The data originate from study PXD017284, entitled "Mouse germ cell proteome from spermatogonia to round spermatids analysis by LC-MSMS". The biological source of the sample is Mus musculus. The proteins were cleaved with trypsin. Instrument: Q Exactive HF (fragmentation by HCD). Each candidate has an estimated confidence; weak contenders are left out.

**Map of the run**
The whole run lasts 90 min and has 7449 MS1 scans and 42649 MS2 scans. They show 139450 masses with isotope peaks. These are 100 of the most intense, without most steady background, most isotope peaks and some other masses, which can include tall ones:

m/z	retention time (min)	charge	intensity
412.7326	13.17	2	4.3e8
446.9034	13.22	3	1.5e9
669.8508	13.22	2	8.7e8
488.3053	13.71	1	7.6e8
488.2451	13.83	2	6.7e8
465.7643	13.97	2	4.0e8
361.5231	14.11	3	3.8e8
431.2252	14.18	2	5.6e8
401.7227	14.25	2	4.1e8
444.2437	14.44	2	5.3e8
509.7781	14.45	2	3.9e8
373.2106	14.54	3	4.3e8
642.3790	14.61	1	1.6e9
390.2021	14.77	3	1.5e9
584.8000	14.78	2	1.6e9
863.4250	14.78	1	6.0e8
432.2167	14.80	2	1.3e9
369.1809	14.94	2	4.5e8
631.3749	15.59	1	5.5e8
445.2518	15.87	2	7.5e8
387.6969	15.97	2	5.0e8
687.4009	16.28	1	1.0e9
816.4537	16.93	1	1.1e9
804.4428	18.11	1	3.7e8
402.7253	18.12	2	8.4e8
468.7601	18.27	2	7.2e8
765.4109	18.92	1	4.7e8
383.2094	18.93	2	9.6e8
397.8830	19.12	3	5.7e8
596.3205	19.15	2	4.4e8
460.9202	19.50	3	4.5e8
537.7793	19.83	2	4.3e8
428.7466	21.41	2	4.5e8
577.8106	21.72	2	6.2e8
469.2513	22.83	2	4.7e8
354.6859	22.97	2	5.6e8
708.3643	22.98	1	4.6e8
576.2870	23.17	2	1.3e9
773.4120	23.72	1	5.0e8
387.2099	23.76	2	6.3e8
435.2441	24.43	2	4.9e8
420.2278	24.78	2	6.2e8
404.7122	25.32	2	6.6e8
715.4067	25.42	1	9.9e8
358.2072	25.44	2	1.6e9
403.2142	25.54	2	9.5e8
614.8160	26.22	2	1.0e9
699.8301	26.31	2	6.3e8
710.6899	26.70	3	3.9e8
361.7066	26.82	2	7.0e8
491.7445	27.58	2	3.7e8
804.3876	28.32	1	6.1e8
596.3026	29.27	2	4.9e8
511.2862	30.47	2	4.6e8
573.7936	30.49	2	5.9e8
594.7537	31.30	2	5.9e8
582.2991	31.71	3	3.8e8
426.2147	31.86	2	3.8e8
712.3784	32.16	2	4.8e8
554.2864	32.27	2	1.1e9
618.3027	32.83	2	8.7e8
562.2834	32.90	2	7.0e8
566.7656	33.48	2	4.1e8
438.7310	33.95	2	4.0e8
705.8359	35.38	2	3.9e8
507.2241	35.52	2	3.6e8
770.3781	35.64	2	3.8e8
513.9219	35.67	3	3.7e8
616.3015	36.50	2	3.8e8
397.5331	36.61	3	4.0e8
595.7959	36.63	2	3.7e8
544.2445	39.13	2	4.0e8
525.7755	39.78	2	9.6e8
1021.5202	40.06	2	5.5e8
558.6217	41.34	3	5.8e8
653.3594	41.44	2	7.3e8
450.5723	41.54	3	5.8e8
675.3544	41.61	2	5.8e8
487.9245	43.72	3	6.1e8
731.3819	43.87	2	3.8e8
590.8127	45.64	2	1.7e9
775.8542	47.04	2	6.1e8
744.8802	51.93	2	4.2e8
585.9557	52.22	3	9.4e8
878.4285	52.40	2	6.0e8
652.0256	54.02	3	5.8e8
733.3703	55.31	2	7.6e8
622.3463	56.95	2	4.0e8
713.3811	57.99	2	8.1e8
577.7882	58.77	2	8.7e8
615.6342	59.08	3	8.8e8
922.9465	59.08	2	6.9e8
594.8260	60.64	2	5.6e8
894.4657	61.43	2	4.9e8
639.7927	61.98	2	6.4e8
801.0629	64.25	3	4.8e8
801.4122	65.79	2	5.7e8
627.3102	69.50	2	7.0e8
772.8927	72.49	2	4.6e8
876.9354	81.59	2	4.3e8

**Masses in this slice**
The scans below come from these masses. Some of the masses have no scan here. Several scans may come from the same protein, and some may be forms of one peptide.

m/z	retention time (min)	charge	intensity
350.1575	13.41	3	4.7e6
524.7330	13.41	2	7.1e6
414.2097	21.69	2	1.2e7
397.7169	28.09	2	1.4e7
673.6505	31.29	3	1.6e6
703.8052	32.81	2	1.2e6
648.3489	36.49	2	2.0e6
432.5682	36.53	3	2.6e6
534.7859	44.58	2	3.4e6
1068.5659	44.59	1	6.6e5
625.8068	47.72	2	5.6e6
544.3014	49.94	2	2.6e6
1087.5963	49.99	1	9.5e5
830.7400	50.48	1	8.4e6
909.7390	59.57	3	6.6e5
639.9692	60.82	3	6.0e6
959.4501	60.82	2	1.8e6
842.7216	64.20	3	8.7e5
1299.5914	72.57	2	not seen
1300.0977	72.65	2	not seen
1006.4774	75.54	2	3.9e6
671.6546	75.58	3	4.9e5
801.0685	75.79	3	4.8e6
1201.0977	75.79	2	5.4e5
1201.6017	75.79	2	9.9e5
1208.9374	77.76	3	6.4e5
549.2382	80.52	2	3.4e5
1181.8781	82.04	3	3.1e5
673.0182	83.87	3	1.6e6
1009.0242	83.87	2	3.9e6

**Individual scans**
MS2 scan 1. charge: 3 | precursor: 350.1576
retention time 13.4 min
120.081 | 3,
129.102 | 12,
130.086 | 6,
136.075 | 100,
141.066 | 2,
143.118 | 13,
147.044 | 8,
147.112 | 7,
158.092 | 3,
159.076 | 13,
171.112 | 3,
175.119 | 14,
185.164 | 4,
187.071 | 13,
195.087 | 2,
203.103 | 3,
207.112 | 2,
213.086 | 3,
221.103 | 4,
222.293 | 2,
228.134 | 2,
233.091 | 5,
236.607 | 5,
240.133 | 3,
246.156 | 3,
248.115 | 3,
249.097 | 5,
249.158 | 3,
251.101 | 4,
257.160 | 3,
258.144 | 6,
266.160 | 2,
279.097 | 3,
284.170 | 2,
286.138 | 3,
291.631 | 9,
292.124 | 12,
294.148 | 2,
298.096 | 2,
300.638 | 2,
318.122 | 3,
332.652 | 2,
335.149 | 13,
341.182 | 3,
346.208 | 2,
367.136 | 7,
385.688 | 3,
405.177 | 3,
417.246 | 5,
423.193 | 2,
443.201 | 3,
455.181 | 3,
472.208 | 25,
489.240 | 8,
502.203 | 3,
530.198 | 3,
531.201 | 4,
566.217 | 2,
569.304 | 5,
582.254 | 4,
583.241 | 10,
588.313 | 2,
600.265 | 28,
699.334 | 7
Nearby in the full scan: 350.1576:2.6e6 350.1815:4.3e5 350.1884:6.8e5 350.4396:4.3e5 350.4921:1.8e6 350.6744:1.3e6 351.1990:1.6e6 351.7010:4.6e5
Rank 1: YDAVQHC[Carbamidomethyl]R (99%)
Annotated peaks:
  136.075 Y immonium
  600.265 y(4)
  472.208 y(3)
  175.119 y(1)
  143.118 int(AV-CO)
  159.076 int(DA-CO)
  187.071 int(DA)
  335.149 y(2)
  292.124 y(4)-NH3²⁺
  583.241 y(4)-NH3
  699.334 y(5)
  236.607 y(3)²⁺
  251.101 a(2)
  582.254 y(4)-H2O
  318.122 y(2)-NH3
  455.181 y(3)-NH3
  171.112 int(AV)
  286.138 int(DAV)
  279.097 b(2)
  443.201 y(7)²⁺
  158.092 y(1)-NH3
  385.688 y(6)²⁺
  228.134 int(VQ)
  300.638 y(4)²⁺
  298.096 int(HC[Carbamidomethyl])

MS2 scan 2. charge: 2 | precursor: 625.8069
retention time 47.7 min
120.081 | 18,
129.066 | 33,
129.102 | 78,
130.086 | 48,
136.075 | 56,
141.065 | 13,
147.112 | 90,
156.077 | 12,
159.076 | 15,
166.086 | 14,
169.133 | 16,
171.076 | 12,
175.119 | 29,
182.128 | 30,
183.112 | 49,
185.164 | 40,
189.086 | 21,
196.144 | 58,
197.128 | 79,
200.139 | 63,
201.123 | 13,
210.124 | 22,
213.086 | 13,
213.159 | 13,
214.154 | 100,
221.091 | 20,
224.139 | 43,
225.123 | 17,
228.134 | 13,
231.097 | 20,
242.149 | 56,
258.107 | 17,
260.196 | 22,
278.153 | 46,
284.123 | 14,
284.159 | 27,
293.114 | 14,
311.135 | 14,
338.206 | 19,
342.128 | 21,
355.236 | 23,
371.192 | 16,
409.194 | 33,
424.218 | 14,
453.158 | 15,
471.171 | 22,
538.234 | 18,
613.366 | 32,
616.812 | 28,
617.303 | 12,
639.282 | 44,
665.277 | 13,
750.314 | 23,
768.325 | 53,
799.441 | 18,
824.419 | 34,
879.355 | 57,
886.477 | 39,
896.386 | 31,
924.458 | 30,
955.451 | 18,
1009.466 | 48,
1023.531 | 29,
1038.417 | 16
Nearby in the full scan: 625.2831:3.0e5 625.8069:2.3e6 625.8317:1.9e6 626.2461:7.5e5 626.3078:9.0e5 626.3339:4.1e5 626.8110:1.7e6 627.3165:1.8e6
Rank 1: QLLQETEMMK (99%)
Annotated peaks:
  214.154 a(2)
  147.112 y(1)
  129.102 y(1)-H2O
  879.355 y(7)-NH3
  242.149 b(2)
  768.325 y(6)
  1009.466 y(8)
  130.086 y(1)-NH3
  278.153 y(2)
  639.282 y(5)
  224.139 b(2)-H2O
  824.419 b(7)-H2O
  409.194 y(3)
  896.386 y(7)
  750.314 y(6)-H2O
  355.236 b(3)
  231.097 int(ET)
  338.206 b(3)-NH3
  955.451 b(8)-H2O
  538.234 y(4)
  258.107 int(QE)
  225.123 b(2)-NH3
  371.192 int(LQE)
  213.086 int(ET-H2O)

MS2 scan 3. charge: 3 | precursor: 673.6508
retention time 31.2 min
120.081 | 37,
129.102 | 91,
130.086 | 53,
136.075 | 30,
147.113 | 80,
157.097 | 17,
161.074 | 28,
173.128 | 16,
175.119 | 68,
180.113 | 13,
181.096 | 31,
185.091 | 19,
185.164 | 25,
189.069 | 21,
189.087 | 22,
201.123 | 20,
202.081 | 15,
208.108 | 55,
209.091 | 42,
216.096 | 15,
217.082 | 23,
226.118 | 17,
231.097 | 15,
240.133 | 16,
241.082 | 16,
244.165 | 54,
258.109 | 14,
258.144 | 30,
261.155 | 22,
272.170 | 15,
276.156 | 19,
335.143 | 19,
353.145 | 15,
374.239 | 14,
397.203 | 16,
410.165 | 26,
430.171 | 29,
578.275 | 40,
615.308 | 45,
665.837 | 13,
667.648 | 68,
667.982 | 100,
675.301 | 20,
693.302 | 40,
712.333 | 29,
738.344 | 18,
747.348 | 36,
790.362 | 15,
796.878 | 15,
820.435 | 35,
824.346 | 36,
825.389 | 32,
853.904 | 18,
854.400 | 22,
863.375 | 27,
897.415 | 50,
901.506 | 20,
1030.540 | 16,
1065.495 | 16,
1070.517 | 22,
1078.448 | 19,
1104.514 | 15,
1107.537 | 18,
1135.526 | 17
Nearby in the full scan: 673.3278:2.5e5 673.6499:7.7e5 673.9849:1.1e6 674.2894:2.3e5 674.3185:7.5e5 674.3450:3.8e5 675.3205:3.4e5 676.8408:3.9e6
Rank 1: QPSGGVERPSSLMDSSQEK (99%)
Annotated peaks:
  667.982 p-NH3³⁺
  129.102 y(1)-H2O
  147.113 y(1)
  667.648 p-H2O³⁺
  208.108 b(2)-H2O
  130.086 y(1)-NH3
  897.415 y(17)²⁺
  209.091 b(2)-NH3
  578.275 y(5)
  693.302 y(6)
  747.348 y(13)²⁺
  824.346 y(7)
  825.389 y(15)²⁺
  258.144 y(2)-H2O
  712.333 b(14)-H2O²⁺
  410.165 b(5)-NH3
  854.400 y(16)²⁺ 13C
  675.301 y(6)-H2O
  201.123 int(SL)
  276.156 y(2)
  185.091 int(PS)
  738.344 y(13)-H2O²⁺
  853.904 y(16)²⁺
  157.097 int(GV)
  226.118 b(2)
  173.128 int(SL-CO)
  1065.495 b(11)-NH3
  397.203 b(8)-H2O²⁺
  216.096 int(SQ)
  353.145 b(4)-NH3
  202.081 int(SGG)
  796.878 y(14)²⁺
  258.109 int(QE)

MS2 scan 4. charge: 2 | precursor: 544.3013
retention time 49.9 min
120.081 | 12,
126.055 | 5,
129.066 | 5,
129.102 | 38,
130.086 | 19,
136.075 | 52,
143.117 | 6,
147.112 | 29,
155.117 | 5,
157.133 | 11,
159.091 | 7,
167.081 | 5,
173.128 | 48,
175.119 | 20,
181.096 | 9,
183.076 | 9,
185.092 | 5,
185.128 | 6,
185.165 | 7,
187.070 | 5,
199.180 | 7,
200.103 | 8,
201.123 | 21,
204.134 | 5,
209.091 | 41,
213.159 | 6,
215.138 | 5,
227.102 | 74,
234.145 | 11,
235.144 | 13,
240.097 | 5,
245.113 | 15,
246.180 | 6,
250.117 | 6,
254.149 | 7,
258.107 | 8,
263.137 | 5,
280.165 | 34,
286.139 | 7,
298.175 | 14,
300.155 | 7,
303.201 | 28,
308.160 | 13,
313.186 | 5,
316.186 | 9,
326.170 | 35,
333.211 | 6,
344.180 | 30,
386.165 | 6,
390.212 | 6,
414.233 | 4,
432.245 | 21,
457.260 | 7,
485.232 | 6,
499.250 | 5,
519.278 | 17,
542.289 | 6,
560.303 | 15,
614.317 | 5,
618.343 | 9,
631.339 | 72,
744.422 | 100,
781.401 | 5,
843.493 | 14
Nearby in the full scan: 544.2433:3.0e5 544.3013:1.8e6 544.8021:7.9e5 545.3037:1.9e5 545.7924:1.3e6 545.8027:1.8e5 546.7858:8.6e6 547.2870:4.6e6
Rank 1: [Acetyl]-TTVLAQEGVK (99%)
Annotated peaks:
  744.422 y(7)
  227.102 b(2)-H2O
  631.339 y(6)
  173.128 int(TV-CO)
  129.102 y(1)-H2O
  326.170 b(3)-H2O
  344.180 b(3)
  147.112 y(1)
  303.201 y(3)
  432.245 y(4)
  201.123 int(TV)
  130.086 y(1)-NH3
  245.113 b(2)
  560.303 y(5)
  843.493 y(8)
  157.133 int(LA-CO)
  316.186 a(3)
  200.103 int(AQ)
  258.107 int(QE)
  457.260 b(4)
  185.165 int(VL-CO)
  286.139 int(EGV)
  542.289 y(5)-H2O
  246.180 y(2)
  213.159 int(VL)
  386.165 int(AQEG)
  185.128 int(LA)
  313.186 int(LAQ)
  187.070 int(EG)
  240.097 int(QE-H2O)
  614.317 y(6)-NH3
  414.233 y(4)-H2O

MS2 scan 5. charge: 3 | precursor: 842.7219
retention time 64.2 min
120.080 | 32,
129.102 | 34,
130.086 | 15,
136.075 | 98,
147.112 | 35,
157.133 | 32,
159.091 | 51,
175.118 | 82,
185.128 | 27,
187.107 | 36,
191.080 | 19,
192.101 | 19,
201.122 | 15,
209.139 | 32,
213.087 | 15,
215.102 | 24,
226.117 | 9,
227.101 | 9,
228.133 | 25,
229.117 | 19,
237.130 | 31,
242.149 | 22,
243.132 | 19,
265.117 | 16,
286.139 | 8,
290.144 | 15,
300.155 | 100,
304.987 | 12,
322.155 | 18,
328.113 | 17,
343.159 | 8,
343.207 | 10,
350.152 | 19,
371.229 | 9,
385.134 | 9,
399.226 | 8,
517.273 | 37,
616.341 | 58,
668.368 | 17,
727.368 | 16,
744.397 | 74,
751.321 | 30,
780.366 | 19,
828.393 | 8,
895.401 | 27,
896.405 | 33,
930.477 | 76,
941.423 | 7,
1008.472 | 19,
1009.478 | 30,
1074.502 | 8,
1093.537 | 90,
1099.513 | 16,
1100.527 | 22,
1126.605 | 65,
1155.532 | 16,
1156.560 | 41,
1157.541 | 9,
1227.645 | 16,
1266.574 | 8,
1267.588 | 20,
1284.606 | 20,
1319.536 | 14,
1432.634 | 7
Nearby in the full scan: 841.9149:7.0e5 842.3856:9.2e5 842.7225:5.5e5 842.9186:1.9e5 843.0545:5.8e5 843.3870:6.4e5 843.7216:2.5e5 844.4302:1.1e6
Rank 1: YTDNKEPSPDDGIYWQVNLDR as its M+1 isotope (99%)
Annotated peaks:
  136.075 Y immonium
  1093.537 y(8)
  175.118 y(1)
  930.477 y(7)
  744.397 y(6)
  616.341 y(5)
  159.091 W immonium
  517.273 y(4)
  751.321 b(6)
  328.113 int(PDD)
  265.117 b(2)
  727.368 y(6)-NH3
  290.144 y(2)
  1319.536 b(12)
  385.134 int(PDDG)
  343.159 int(NLD)
  286.139 int(DGI)
  1432.634 b(13)

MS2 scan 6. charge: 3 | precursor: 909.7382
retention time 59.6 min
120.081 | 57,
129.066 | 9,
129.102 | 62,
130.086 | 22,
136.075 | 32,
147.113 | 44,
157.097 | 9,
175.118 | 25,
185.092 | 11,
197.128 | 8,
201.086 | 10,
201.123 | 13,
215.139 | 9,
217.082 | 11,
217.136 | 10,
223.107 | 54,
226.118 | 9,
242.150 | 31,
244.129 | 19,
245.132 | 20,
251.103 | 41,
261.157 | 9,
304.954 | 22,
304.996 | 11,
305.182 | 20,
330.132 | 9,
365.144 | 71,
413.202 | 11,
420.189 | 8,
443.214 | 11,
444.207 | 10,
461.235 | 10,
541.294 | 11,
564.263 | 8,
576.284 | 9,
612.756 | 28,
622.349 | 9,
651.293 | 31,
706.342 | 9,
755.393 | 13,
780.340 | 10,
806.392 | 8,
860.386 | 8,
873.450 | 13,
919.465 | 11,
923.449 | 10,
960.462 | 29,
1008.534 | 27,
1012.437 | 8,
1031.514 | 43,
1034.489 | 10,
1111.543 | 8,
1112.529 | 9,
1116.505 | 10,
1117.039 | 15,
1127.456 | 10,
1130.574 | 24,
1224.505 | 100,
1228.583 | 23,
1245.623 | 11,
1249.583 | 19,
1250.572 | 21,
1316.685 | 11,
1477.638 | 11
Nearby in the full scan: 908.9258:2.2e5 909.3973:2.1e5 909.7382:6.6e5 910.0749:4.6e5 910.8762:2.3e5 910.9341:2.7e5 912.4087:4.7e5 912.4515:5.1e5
Rank 1: SYNMPSLDKVDGPVPSEMESSGN[Deamidated]GTK (85%)
Annotated peaks:
  1224.505 y(12)
  365.144 b(3)
  129.102 y(1)-H2O
  223.107 a(2)
  147.113 y(1)
  251.103 b(2)
  136.075 Y immonium
  651.293 y(7)
  612.756 y(12)²⁺
  130.086 y(1)-NH3
  1250.572 b(11)
  305.182 y(3)
  244.129 int(DK)
  201.123 int(SL)
  217.082 int(SE)
  1477.638 y(15)
  413.202 int(PSLD)
  541.294 int(PSLDK)
  185.092 int(PS)
  780.340 y(8)
  1127.456 y(11)
  157.097 int(PS-CO)
  564.263 y(6)
  197.128 int(PV)

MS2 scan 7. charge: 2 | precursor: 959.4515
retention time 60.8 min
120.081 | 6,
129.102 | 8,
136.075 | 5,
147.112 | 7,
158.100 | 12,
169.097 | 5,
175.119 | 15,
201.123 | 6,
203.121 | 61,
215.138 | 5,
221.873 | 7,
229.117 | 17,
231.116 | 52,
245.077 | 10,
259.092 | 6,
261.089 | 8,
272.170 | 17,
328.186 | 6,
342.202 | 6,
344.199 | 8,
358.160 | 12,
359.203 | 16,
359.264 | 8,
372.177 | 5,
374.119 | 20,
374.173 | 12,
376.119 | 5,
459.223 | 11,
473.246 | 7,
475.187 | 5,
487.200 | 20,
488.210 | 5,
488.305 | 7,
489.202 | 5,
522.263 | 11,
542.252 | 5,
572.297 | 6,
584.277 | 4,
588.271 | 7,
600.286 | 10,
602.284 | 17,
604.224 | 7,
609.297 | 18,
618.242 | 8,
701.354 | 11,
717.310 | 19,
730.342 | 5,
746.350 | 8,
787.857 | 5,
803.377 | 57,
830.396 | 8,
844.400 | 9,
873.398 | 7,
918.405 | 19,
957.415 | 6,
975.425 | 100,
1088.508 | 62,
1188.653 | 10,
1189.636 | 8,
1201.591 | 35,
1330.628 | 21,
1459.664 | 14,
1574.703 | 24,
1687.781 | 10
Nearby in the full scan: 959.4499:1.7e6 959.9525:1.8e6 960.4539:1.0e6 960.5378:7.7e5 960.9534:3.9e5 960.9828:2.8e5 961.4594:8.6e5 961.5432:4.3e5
Rank 1: MVIDEELLGDGHSYSPR (99%)
Annotated peaks:
  975.425 y(9)
  1088.508 y(10)
  203.121 a(2)
  803.377 y(7)
  231.116 b(2)
  1201.591 y(11)
  1574.703 y(14)
  1330.628 y(12)
  487.200 int(IDEE)
  374.119 int(DEE)
  717.310 b(6)
  918.405 y(8)
  609.297 y(5)
  229.117 int(ID)
  272.170 y(2)
  359.203 y(3)
  175.119 y(1)
  1459.664 y(13)
  358.160 int(IDE)
  459.223 b(4)
  522.263 y(4)
  1687.781 y(15)
  245.077 int(DE)
  844.400 y(15)²⁺
  830.396 b(7)
  746.350 y(6)
  344.199 b(3)
  588.271 b(5)
  201.123 int(ID-CO)
  328.186 int(VID)
  259.092 int(EE)
  957.415 y(9)-H2O
  136.075 Y immonium
  787.857 y(14)²⁺
  488.210 y(9)²⁺
  372.177 int(EEL)
  730.342 y(13)²⁺

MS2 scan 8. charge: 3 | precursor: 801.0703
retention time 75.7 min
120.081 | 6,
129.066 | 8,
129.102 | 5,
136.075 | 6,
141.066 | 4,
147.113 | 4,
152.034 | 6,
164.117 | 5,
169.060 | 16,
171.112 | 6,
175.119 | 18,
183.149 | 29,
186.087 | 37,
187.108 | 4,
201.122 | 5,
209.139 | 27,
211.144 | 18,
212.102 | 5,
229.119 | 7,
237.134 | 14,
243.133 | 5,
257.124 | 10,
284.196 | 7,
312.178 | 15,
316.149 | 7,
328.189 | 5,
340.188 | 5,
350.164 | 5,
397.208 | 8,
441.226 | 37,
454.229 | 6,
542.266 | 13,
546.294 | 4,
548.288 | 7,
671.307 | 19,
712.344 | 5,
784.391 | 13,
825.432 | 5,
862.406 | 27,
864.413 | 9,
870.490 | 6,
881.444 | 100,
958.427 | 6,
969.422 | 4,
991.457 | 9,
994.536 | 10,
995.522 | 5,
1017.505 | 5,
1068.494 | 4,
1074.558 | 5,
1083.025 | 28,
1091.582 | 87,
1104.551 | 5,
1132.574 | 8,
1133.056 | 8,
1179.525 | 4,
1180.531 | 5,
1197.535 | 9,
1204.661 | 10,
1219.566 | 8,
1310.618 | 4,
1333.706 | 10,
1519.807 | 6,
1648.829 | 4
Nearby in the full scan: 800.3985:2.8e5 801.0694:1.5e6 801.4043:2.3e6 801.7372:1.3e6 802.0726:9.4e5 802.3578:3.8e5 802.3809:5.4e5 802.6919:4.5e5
Rank 1: GQAGDGPGLESVELPLPLETEHR (99%)
Annotated peaks:
  881.444 y(7)
  1091.582 y(9)
  186.087 b(2)
  183.149 int(LP-CO)
  671.307 y(5)
  211.144 int(LP)
  175.119 y(1)
  169.060 b(2)-NH3
  312.178 y(2)
  784.391 y(6)
  542.266 y(4)
  1333.706 y(11)
  257.124 b(3)
  1204.661 y(10)
  994.536 y(8)
  1197.535 b(13)
  864.413 y(7)-NH3
  129.066 int(AG)
  397.208 int(PGLE)
  229.119 int(VE)
  316.149 int(ESV)
  1519.807 y(13)
  171.112 int(GL)
  1180.531 b(13)-H2O 13C
  212.102 int(GPG)
  243.133 int(LE)
  201.122 int(VE-CO)
  340.188 int(ELP)
  1074.558 y(9)-NH3
  1068.494 b(12)
  1179.525 b(13)-H2O
  969.422 b(11)
  1310.618 b(14)
  546.294 y(9)²⁺
  187.108 int(SV)

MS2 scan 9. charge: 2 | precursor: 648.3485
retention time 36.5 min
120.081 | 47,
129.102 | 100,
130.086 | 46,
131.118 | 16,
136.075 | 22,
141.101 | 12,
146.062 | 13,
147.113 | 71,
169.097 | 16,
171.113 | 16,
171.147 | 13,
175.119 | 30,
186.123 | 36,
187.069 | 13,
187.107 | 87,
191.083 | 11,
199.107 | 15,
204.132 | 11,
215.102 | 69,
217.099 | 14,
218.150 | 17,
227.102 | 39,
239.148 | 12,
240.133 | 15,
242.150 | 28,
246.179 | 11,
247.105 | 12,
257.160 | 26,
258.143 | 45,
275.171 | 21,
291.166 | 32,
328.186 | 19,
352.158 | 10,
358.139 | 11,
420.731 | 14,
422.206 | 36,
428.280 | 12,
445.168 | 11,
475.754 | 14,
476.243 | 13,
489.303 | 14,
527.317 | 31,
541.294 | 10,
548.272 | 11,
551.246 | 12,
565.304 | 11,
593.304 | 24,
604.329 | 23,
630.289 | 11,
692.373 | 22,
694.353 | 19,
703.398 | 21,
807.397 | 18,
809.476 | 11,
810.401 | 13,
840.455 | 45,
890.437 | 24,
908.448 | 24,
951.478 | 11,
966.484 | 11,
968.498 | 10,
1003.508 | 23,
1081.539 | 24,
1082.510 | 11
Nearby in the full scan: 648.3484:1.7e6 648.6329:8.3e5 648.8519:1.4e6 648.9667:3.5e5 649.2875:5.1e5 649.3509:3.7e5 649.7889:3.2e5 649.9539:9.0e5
Rank 1: DVLQHVDTIQK (99%)
Annotated peaks:
  129.102 y(1)-H2O
  187.107 a(2)
  147.113 y(1)
  215.102 b(2)
  130.086 y(1)-NH3
  258.143 y(2)-NH3
  840.455 y(7)
  242.150 int(LQ)
  257.160 y(2)-H2O
  908.448 b(8)
  593.304 b(5)
  890.437 b(8)-H2O
  604.329 y(5)
  692.373 b(6)
  275.171 y(2)
  703.398 y(6)
  328.186 b(3)
  807.397 b(7)
  489.303 y(4)
  475.754 y(8)-H2O²⁺
  420.731 y(7)²⁺
  476.243 y(8)-NH3²⁺
  352.158 int(HVD)

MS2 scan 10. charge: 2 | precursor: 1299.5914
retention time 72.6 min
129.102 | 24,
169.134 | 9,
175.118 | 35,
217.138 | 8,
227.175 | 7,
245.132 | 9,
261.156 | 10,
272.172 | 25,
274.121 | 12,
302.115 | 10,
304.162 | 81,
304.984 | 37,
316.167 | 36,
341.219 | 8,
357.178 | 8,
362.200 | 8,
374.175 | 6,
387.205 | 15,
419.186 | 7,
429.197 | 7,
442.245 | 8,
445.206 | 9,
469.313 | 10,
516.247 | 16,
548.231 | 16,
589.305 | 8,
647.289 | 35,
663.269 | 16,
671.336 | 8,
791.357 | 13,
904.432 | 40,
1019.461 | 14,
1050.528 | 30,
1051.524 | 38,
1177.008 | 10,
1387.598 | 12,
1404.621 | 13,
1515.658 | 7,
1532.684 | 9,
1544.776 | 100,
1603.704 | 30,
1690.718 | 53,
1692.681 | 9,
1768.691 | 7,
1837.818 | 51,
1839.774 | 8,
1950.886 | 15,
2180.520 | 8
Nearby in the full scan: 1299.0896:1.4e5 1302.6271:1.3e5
Rank 1: LMAAMEIFSAQQQEDIKDEDER as its M+1 isotope (98%)
Annotated peaks:
  304.162 y(2)
  1690.718 y(14)
  1837.818 y(15)
  904.432 y(7)
  316.167 b(3)
  175.118 y(1)
  647.289 b(6)
  1603.704 y(13)
  548.231 y(4)
  663.269 y(5)
  1950.886 y(16)
  387.205 b(4)
  1019.461 y(8)
  791.357 y(6)
  1404.621 y(11)
  1387.598 y(11)-NH3
  274.121 int(MAA)
  245.132 b(2)
  1532.684 y(12)
  217.138 a(2)
  419.186 y(3)
  1515.658 y(12)-NH3
  374.175 int(MEI)

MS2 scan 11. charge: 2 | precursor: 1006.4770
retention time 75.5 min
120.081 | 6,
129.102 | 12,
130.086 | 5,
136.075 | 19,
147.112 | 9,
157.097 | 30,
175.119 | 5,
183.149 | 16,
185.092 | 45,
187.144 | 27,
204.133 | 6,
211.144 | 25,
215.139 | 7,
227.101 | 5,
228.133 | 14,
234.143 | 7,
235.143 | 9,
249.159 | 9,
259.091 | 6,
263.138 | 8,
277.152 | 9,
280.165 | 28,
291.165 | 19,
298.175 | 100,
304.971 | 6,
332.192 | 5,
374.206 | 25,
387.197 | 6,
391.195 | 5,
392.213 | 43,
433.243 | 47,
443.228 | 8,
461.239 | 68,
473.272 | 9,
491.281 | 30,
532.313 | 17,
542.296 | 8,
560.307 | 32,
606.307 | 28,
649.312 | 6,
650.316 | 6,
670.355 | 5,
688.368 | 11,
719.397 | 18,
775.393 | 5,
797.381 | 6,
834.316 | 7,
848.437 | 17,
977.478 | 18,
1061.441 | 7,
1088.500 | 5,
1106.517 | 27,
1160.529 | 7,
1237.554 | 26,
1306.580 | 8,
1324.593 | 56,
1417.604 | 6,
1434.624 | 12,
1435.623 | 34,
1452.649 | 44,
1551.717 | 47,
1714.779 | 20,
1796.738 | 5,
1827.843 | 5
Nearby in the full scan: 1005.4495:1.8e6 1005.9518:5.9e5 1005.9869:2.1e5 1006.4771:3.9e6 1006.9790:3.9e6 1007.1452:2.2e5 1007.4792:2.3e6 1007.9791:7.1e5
Rank 1: SPLYVQSMEEELDVTGSK (99%)
Annotated peaks:
  298.175 b(3)
  461.239 b(4)
  1324.593 y(12)
  433.243 a(4)
  1551.717 y(14)
  185.092 b(2)
  1452.649 y(13)
  392.213 y(4)
  1435.623 y(13)-NH3
  560.307 b(5)
  491.281 y(5)
  157.097 a(2)
  606.307 y(6)
  280.165 b(3)-H2O
  1106.517 y(10)
  1237.554 y(11)
  374.206 y(4)-H2O
  211.144 int(PL)
  1714.779 y(15)
  136.075 Y immonium
  291.165 y(3)
  977.478 y(9)
  719.397 y(7)
  532.313 a(5)
  848.437 y(8)
  183.149 int(PL-CO)
  228.133 int(VQ)
  129.102 y(1)-H2O
  688.368 b(6)
  473.272 y(5)-H2O
  147.112 y(1)
  277.152 int(LY)
  235.143 int(YV-CO)
  249.159 int(LY-CO)
  263.138 int(YV)
  1306.580 y(12)-H2O
  443.228 b(4)-H2O
  542.296 b(5)-H2O
  234.143 y(2)
  259.091 int(EE)
  1088.500 y(10)-H2O
  130.086 y(1)-NH3
  391.195 int(YVQ)
  775.393 b(7)
  670.355 b(6)-H2O

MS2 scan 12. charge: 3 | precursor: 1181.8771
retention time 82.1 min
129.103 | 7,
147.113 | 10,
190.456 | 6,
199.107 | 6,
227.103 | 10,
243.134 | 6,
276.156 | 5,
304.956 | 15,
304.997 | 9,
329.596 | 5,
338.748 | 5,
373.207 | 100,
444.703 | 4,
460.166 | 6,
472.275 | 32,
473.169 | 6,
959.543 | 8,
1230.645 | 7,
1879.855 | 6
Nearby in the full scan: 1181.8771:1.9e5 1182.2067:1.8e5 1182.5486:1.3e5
Rank 1: NQDDSLTETDTLEITDQDMFGDVSTSLVVPEK as its M+1 isotope (60%)
Annotated peaks:
  373.207 y(3)
  472.275 y(4)
  227.103 int(PE)
  147.113 y(1)
  959.543 y(9)
  1230.645 y(12)
  129.103 y(1)-H2O
  199.107 int(PE-CO)
  473.169 b(4)
  243.134 int(LE)
  460.166 int(TDQD)
  276.156 y(2)

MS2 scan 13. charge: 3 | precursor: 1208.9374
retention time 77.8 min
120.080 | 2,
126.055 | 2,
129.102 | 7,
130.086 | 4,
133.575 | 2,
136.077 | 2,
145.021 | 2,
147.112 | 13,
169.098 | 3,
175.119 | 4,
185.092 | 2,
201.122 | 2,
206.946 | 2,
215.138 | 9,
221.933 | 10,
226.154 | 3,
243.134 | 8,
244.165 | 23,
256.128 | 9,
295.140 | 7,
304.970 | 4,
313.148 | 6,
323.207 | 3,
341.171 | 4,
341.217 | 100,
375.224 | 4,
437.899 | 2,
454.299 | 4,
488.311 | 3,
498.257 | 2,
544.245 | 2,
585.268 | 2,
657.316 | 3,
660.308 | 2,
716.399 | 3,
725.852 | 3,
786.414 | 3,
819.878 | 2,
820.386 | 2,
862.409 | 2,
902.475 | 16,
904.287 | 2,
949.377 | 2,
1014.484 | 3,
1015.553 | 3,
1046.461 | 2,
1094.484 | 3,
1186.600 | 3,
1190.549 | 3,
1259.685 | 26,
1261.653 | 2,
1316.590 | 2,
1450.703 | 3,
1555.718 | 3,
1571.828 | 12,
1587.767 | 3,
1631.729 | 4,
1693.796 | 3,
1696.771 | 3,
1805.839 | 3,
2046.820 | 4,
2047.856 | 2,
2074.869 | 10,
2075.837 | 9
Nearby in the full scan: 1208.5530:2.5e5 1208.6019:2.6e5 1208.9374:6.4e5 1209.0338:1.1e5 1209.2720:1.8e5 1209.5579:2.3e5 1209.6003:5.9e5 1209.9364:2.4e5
Rank 1: LEPASPSSSVHSEASLLSADSPSQPFIGEEVLEVK as its M+1 isotope (90%)
Annotated peaks:
  1259.685 y(11)
  902.475 y(8)
  147.112 y(1)
  1571.828 y(14)
  215.138 a(2)
  256.128 int(PAS)
  243.134 b(2)
  129.102 y(1)-H2O
  295.140 int(PSQ-H2O)
  313.148 int(PSQ)
  130.086 y(1)-NH3
  375.224 y(3)
  1015.553 y(9)
  488.311 y(4)
  786.414 y(14)²⁺
  120.080 F immonium
  498.257 b(5)

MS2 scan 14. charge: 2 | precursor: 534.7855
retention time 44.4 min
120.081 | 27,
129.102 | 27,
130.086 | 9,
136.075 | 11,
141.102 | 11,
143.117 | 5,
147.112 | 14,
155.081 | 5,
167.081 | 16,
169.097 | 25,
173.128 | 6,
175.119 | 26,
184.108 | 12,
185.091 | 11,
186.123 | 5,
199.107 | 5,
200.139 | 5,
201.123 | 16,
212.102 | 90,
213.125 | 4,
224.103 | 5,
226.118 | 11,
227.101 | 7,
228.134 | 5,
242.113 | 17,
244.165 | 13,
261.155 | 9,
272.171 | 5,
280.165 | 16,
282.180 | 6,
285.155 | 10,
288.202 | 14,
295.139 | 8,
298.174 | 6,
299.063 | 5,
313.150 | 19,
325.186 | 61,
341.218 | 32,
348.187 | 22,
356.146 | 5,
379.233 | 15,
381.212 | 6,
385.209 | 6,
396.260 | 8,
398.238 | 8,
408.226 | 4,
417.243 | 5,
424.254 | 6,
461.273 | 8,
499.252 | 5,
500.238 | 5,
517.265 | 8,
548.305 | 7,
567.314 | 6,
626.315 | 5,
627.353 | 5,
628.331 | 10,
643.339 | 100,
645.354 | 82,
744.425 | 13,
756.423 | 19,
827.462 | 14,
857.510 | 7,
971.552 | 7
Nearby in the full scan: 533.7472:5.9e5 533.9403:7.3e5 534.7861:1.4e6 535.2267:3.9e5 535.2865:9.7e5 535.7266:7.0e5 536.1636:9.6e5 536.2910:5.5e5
Rank 1: SGPALPEELR (99%)
Annotated peaks:
  643.339 y(5)
  175.119 y(1)
  313.150 b(4)
  756.423 y(6)
  242.113 b(3)
  379.233 int(PALP)
  288.202 y(2)
  827.462 y(7)
  226.118 int(GPA)
  285.155 a(4)
  295.139 b(4)-H2O
  282.180 int(PAL)
  626.315 y(5)-NH3
  356.146 int(PEE)
  417.243 y(3)
  224.103 b(3)-H2O
  408.226 b(5)-H2O

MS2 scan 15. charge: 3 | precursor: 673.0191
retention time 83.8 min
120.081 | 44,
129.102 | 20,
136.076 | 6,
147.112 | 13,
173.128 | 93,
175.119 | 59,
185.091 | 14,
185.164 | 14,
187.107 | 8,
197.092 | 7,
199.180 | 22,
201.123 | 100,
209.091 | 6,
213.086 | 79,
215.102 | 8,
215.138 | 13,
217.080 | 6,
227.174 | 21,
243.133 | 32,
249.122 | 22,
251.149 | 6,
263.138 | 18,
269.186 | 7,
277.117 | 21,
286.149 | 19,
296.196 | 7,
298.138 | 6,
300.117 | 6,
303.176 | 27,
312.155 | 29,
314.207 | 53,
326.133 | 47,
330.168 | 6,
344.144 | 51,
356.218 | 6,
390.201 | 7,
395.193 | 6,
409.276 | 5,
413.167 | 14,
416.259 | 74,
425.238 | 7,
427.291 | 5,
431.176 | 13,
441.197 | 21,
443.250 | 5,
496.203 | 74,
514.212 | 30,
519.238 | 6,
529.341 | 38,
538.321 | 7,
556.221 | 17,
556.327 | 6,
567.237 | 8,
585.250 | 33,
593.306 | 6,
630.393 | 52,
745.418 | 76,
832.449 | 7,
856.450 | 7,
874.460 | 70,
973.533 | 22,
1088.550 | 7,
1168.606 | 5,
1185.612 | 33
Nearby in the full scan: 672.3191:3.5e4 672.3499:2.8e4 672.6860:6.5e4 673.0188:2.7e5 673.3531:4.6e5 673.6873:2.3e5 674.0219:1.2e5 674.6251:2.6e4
Rank 1: SLLLEFEPDVEDTLLQR (99%)
Annotated peaks:
  201.123 b(2)
  173.128 a(2)
  213.086 int(PD)
  745.418 y(6)
  416.259 y(3)
  874.460 y(7)
  175.119 y(1)
  314.207 b(3)
  630.393 y(5)
  344.144 int(DVE)
  326.133 int(DVE-H2O)
  120.081 F immonium
  529.341 y(4)
  1185.612 y(10)
  243.133 int(LE)
  312.155 int(PDV)
  303.176 y(2)
  199.180 int(LL-CO)
  973.533 y(8)
  249.122 int(EF-CO)
  441.197 int(EPDV)
  227.174 int(LL)
  277.117 int(EF)
  286.149 y(2)-NH3
  556.221 int(PDVED)
  185.091 int(PD-CO)
  215.138 int(TL)
  215.102 int(DV)
  187.107 int(DV-CO)
  1088.550 y(9)
  856.450 y(7)-H2O
  390.201 int(LEF)
  832.449 b(7)
  538.321 b(5)-H2O
  296.196 b(3)-H2O
  593.306 y(10)²⁺
  556.327 b(5)
  330.168 int(DTL)
  356.218 int(LLE)
  217.080 int(DT)
  409.276 b(4)-H2O
  427.291 b(4)
  443.250 int(DTLL)

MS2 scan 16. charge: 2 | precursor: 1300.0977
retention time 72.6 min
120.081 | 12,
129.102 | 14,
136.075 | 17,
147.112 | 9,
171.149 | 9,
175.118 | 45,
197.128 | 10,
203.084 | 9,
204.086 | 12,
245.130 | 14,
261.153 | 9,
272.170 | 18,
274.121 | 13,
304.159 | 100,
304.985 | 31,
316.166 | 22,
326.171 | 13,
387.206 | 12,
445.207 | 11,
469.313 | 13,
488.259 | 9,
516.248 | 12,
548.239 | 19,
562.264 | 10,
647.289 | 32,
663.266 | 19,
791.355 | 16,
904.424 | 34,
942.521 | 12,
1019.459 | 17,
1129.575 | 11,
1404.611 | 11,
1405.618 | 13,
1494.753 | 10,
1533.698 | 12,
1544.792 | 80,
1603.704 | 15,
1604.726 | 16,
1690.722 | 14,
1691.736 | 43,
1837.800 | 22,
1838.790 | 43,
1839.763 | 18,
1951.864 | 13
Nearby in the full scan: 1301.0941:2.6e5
Rank 1: LMAAMEIFSAQQQEDIKDEDER as its M+2 isotope (98%)
Annotated peaks:
  304.159 y(2)
  175.118 y(1)
  1838.790 y(15) 13C
  1691.736 y(14) 13C
  904.424 y(7)
  647.289 b(6)
  316.166 b(3)
  1837.800 y(15)
  548.239 y(4)
  663.266 y(5)
  1019.459 y(8)
  791.355 y(6)
  1603.704 y(13)
  1690.722 y(14)
  245.130 b(2)
  1405.618 y(11) 13C
  274.121 int(MAA)
  120.081 F immonium
  387.206 b(4)
  445.207 int(AMEI)
  1404.611 y(11)
  203.084 int(MA)

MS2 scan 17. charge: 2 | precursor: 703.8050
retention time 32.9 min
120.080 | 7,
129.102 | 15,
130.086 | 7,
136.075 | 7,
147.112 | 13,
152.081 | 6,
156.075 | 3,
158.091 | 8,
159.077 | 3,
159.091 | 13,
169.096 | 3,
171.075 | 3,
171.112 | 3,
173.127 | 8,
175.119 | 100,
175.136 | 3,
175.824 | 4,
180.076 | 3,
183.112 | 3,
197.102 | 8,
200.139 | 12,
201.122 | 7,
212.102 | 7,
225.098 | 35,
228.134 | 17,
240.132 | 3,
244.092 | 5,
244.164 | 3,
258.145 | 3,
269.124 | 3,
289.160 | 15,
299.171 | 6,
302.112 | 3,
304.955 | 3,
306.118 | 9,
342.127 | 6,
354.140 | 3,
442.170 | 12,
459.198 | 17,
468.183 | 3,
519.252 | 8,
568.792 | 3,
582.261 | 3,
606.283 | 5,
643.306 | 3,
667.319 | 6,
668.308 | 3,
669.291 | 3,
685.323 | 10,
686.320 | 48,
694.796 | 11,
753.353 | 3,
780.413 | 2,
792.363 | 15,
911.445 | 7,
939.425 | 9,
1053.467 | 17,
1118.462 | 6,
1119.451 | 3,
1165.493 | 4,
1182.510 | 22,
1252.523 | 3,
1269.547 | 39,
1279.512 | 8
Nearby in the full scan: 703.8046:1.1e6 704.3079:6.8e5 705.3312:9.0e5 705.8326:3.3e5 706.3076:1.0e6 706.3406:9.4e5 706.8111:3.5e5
Rank 1: HSENFSWTENR (98%)
Annotated peaks:
  175.119 y(1)
  1269.547 y(10)
  225.098 b(2)
  1182.510 y(9)
  1053.467 y(8)
  289.160 y(2)
  792.363 y(6)
  159.091 W immonium
  694.796 p-H2O²⁺
  939.425 y(7)
  197.102 a(2)
  158.091 y(1)-NH3
  519.252 y(4)
  120.080 F immonium
  1118.462 b(9)
  244.092 int(EN)
  1165.493 y(9)-NH3
  354.140 b(3)
  468.183 b(4)
  1252.523 y(10)-NH3

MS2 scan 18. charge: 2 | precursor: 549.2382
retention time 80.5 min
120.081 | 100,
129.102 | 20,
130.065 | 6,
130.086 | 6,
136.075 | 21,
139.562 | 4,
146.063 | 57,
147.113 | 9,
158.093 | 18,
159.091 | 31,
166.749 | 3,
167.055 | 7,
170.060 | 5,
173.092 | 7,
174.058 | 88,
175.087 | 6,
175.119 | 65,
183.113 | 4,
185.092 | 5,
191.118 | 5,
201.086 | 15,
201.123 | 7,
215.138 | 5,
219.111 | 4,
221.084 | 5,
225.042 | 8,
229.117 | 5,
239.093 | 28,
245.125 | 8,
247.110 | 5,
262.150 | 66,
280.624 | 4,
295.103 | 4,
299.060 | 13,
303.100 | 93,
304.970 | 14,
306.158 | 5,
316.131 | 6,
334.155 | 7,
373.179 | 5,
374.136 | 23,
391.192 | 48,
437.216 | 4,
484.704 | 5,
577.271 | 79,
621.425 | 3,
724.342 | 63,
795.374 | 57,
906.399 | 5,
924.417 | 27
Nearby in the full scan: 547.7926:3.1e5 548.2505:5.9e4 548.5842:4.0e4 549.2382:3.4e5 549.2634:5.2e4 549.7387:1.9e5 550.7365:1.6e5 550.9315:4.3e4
Rank 1: [Acetyl]-MEAFWESR (99%)
Annotated peaks:
  120.081 F immonium
  303.100 b(2)
  174.058 b(1)
  577.271 y(4)
  262.150 y(2)
  175.119 y(1)
  724.342 y(5)
  146.063 a(1)
  795.374 y(6)
  391.192 y(3)
  159.091 W immonium
  924.417 y(7)
  374.136 b(3)
  158.093 y(1)-NH3
  201.086 int(EA)
  245.125 y(2)-NH3
  173.092 int(EA-CO)
  334.155 int(FW)
  316.131 int(WE)
  906.399 y(7)-H2O
  306.158 int(FW-CO)
  191.118 int(AF-CO)
  373.179 y(3)-H2O
  280.624 y(4)-NH3²⁺
  219.111 int(AF)

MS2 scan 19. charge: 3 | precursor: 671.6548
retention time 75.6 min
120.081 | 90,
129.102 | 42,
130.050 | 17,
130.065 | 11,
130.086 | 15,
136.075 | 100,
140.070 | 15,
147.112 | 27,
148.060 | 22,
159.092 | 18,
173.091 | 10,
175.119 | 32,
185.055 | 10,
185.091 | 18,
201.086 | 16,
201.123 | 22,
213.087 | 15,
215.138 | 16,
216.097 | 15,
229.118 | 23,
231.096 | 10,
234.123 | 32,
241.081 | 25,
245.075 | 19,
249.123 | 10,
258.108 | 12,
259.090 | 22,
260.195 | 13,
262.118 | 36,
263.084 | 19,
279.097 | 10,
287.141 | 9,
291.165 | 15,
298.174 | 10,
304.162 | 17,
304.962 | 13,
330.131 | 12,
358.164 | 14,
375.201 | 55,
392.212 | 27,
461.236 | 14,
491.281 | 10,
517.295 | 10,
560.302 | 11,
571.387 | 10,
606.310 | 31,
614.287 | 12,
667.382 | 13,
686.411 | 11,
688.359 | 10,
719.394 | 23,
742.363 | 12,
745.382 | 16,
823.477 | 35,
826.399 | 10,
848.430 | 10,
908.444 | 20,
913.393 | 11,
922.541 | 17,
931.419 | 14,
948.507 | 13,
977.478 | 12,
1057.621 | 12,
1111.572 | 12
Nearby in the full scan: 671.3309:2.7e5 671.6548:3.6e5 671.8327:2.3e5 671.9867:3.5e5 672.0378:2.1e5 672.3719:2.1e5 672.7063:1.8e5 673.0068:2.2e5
Rank 1: SPLYVQSMEEELDVTGSK as its M+1 isotope (99%)
Annotated peaks:
  136.075 Y immonium
  129.102 y(1)-H2O
  606.310 y(6)
  392.212 y(4)
  147.112 y(1)
  719.394 y(7)
  185.091 b(2)
  130.086 y(1)-NH3
  291.165 y(3)
  461.236 b(4)
  977.478 y(9)
  560.302 b(5)
  491.281 y(5)
  848.430 y(8)
  688.359 b(6)
  298.174 b(3)

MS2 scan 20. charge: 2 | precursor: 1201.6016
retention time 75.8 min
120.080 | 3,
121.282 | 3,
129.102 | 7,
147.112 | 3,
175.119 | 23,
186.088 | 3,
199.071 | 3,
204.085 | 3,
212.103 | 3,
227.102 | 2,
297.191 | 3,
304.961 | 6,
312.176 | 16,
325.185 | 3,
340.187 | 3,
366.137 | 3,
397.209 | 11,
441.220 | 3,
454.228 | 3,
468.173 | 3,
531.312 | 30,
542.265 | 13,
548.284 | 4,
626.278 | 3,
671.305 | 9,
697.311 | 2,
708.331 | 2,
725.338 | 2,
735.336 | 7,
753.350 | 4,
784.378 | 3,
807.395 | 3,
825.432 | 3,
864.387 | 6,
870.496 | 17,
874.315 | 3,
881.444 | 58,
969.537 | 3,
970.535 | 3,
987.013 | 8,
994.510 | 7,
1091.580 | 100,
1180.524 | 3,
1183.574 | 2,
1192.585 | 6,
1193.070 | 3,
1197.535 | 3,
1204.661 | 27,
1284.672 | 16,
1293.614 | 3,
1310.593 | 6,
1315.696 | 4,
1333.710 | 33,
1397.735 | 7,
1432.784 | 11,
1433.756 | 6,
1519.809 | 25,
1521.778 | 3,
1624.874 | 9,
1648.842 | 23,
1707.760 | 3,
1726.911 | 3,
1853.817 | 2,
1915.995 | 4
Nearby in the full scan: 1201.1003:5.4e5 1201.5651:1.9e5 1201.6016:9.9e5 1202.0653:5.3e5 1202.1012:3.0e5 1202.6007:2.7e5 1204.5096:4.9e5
Rank 1: GQAGDGPGLESVELPLPLETEHR as its M+1 isotope (99%)
Annotated peaks:
  1091.580 y(9)
  881.444 y(7)
  1333.710 y(11)
  1204.661 y(10)
  1519.809 y(13)
  175.119 y(1)
  1648.842 y(14)
  312.176 y(2)
  542.265 y(4)
  1432.784 y(12)
  397.209 int(PGLE)
  671.305 y(5)
  987.013 y(18)²⁺
  735.336 b(9)-H2O
  864.387 b(10)-H2O
  1192.585 p-NH3²⁺
  1315.696 y(11)-H2O
  753.350 b(9)
  1915.995 y(17)
  441.220 y(3)
  340.187 int(ELP)
  186.088 b(2)
  212.103 int(GPG)
  1197.535 b(13)
  325.185 int(GPGL)
  1180.524 b(13)-NH3

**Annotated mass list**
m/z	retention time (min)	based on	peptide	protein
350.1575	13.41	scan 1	YDAVQHC[Carbamidomethyl]R	Pcyt1a
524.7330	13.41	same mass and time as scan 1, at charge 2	YDAVQHC[Carbamidomethyl]R	Pcyt1a
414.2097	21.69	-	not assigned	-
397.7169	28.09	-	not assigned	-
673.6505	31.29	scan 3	QPSGGVERPSSLMDSSQEK	Rprd2
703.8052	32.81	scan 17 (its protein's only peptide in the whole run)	HSENFSWTENR	Gpbp1 (rests on one peptide)
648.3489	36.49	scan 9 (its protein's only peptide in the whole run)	DVLQHVDTIQK	Mgll (rests on one peptide)
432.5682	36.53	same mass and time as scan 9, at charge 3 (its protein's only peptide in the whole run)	DVLQHVDTIQK	Mgll (rests on one peptide)
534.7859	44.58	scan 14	SGPALPEELR	Radil
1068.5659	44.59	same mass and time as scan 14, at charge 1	SGPALPEELR	Radil
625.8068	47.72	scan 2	QLLQETEMMK	Mia2
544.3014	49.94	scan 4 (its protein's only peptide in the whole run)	[Acetyl]-TTVLAQEGVK	Sumo3 (rests on one peptide)
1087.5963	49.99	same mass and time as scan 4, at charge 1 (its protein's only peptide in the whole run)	[Acetyl]-TTVLAQEGVK	Sumo3 (rests on one peptide)
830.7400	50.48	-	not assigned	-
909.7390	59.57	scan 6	SYNMPSLDKVDGPVPSEMESSGN[Deamidated]GTK	Mia2
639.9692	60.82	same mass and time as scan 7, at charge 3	MVIDEELLGDGHSYSPR	Psmb4
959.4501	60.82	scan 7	MVIDEELLGDGHSYSPR	Psmb4
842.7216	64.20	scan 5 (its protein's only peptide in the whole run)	YTDNKEPSPDDGIYWQVNLDR as its M+1 isotope	Polr3c (rests on one peptide)
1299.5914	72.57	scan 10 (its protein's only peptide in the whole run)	LMAAMEIFSAQQQEDIKDEDER as its M+1 isotope	Faf1 (rests on one peptide)
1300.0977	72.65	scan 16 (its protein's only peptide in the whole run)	LMAAMEIFSAQQQEDIKDEDER as its M+2 isotope	Faf1 (rests on one peptide)
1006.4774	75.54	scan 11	SPLYVQSMEEELDVTGSK	Radil
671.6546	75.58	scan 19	SPLYVQSMEEELDVTGSK as its M+1 isotope	Radil
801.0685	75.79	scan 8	GQAGDGPGLESVELPLPLETEHR	Tmem247
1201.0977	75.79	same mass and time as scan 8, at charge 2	GQAGDGPGLESVELPLPLETEHR	Tmem247
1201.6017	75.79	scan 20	GQAGDGPGLESVELPLPLETEHR as its M+1 isotope	Tmem247
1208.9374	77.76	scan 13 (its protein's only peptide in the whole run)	LEPASPSSSVHSEASLLSADSPSQPFIGEEVLEVK as its M+1 isotope	Atf6b (rests on one peptide)
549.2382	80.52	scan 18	[Acetyl]-MEAFWESR	Psmb4
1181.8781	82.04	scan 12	NQDDSLTETDTLEITDQDMFGDVSTSLVVPEK as its M+1 isotope (uncertain)	Pacs1, if the peptide is right
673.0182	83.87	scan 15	SLLLEFEPDVEDTLLQR	Radil
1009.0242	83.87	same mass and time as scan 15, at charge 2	SLLLEFEPDVEDTLLQR	Radil

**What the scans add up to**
- Scans 2 and 6: 2 peptides of Melanoma inhibitory activity protein 2 (Mia2, Q91ZV0). These scans cover residues 821-830 and 1235-1260 of its 1396 residues.
- Scans 7 and 18: 2 peptides of Proteasome subunit beta type-4 (Psmb4, P99026). These scans cover residues 1-8 and 115-131 of its 264 residues.
- Scans 11, 14, 15 and 19: 3 peptides of Ras-associating and dilute domain-containing protein (Radil, Q69Z89). These scans cover residues 432-448, 552-569 and 629-638 of its 1099 residues.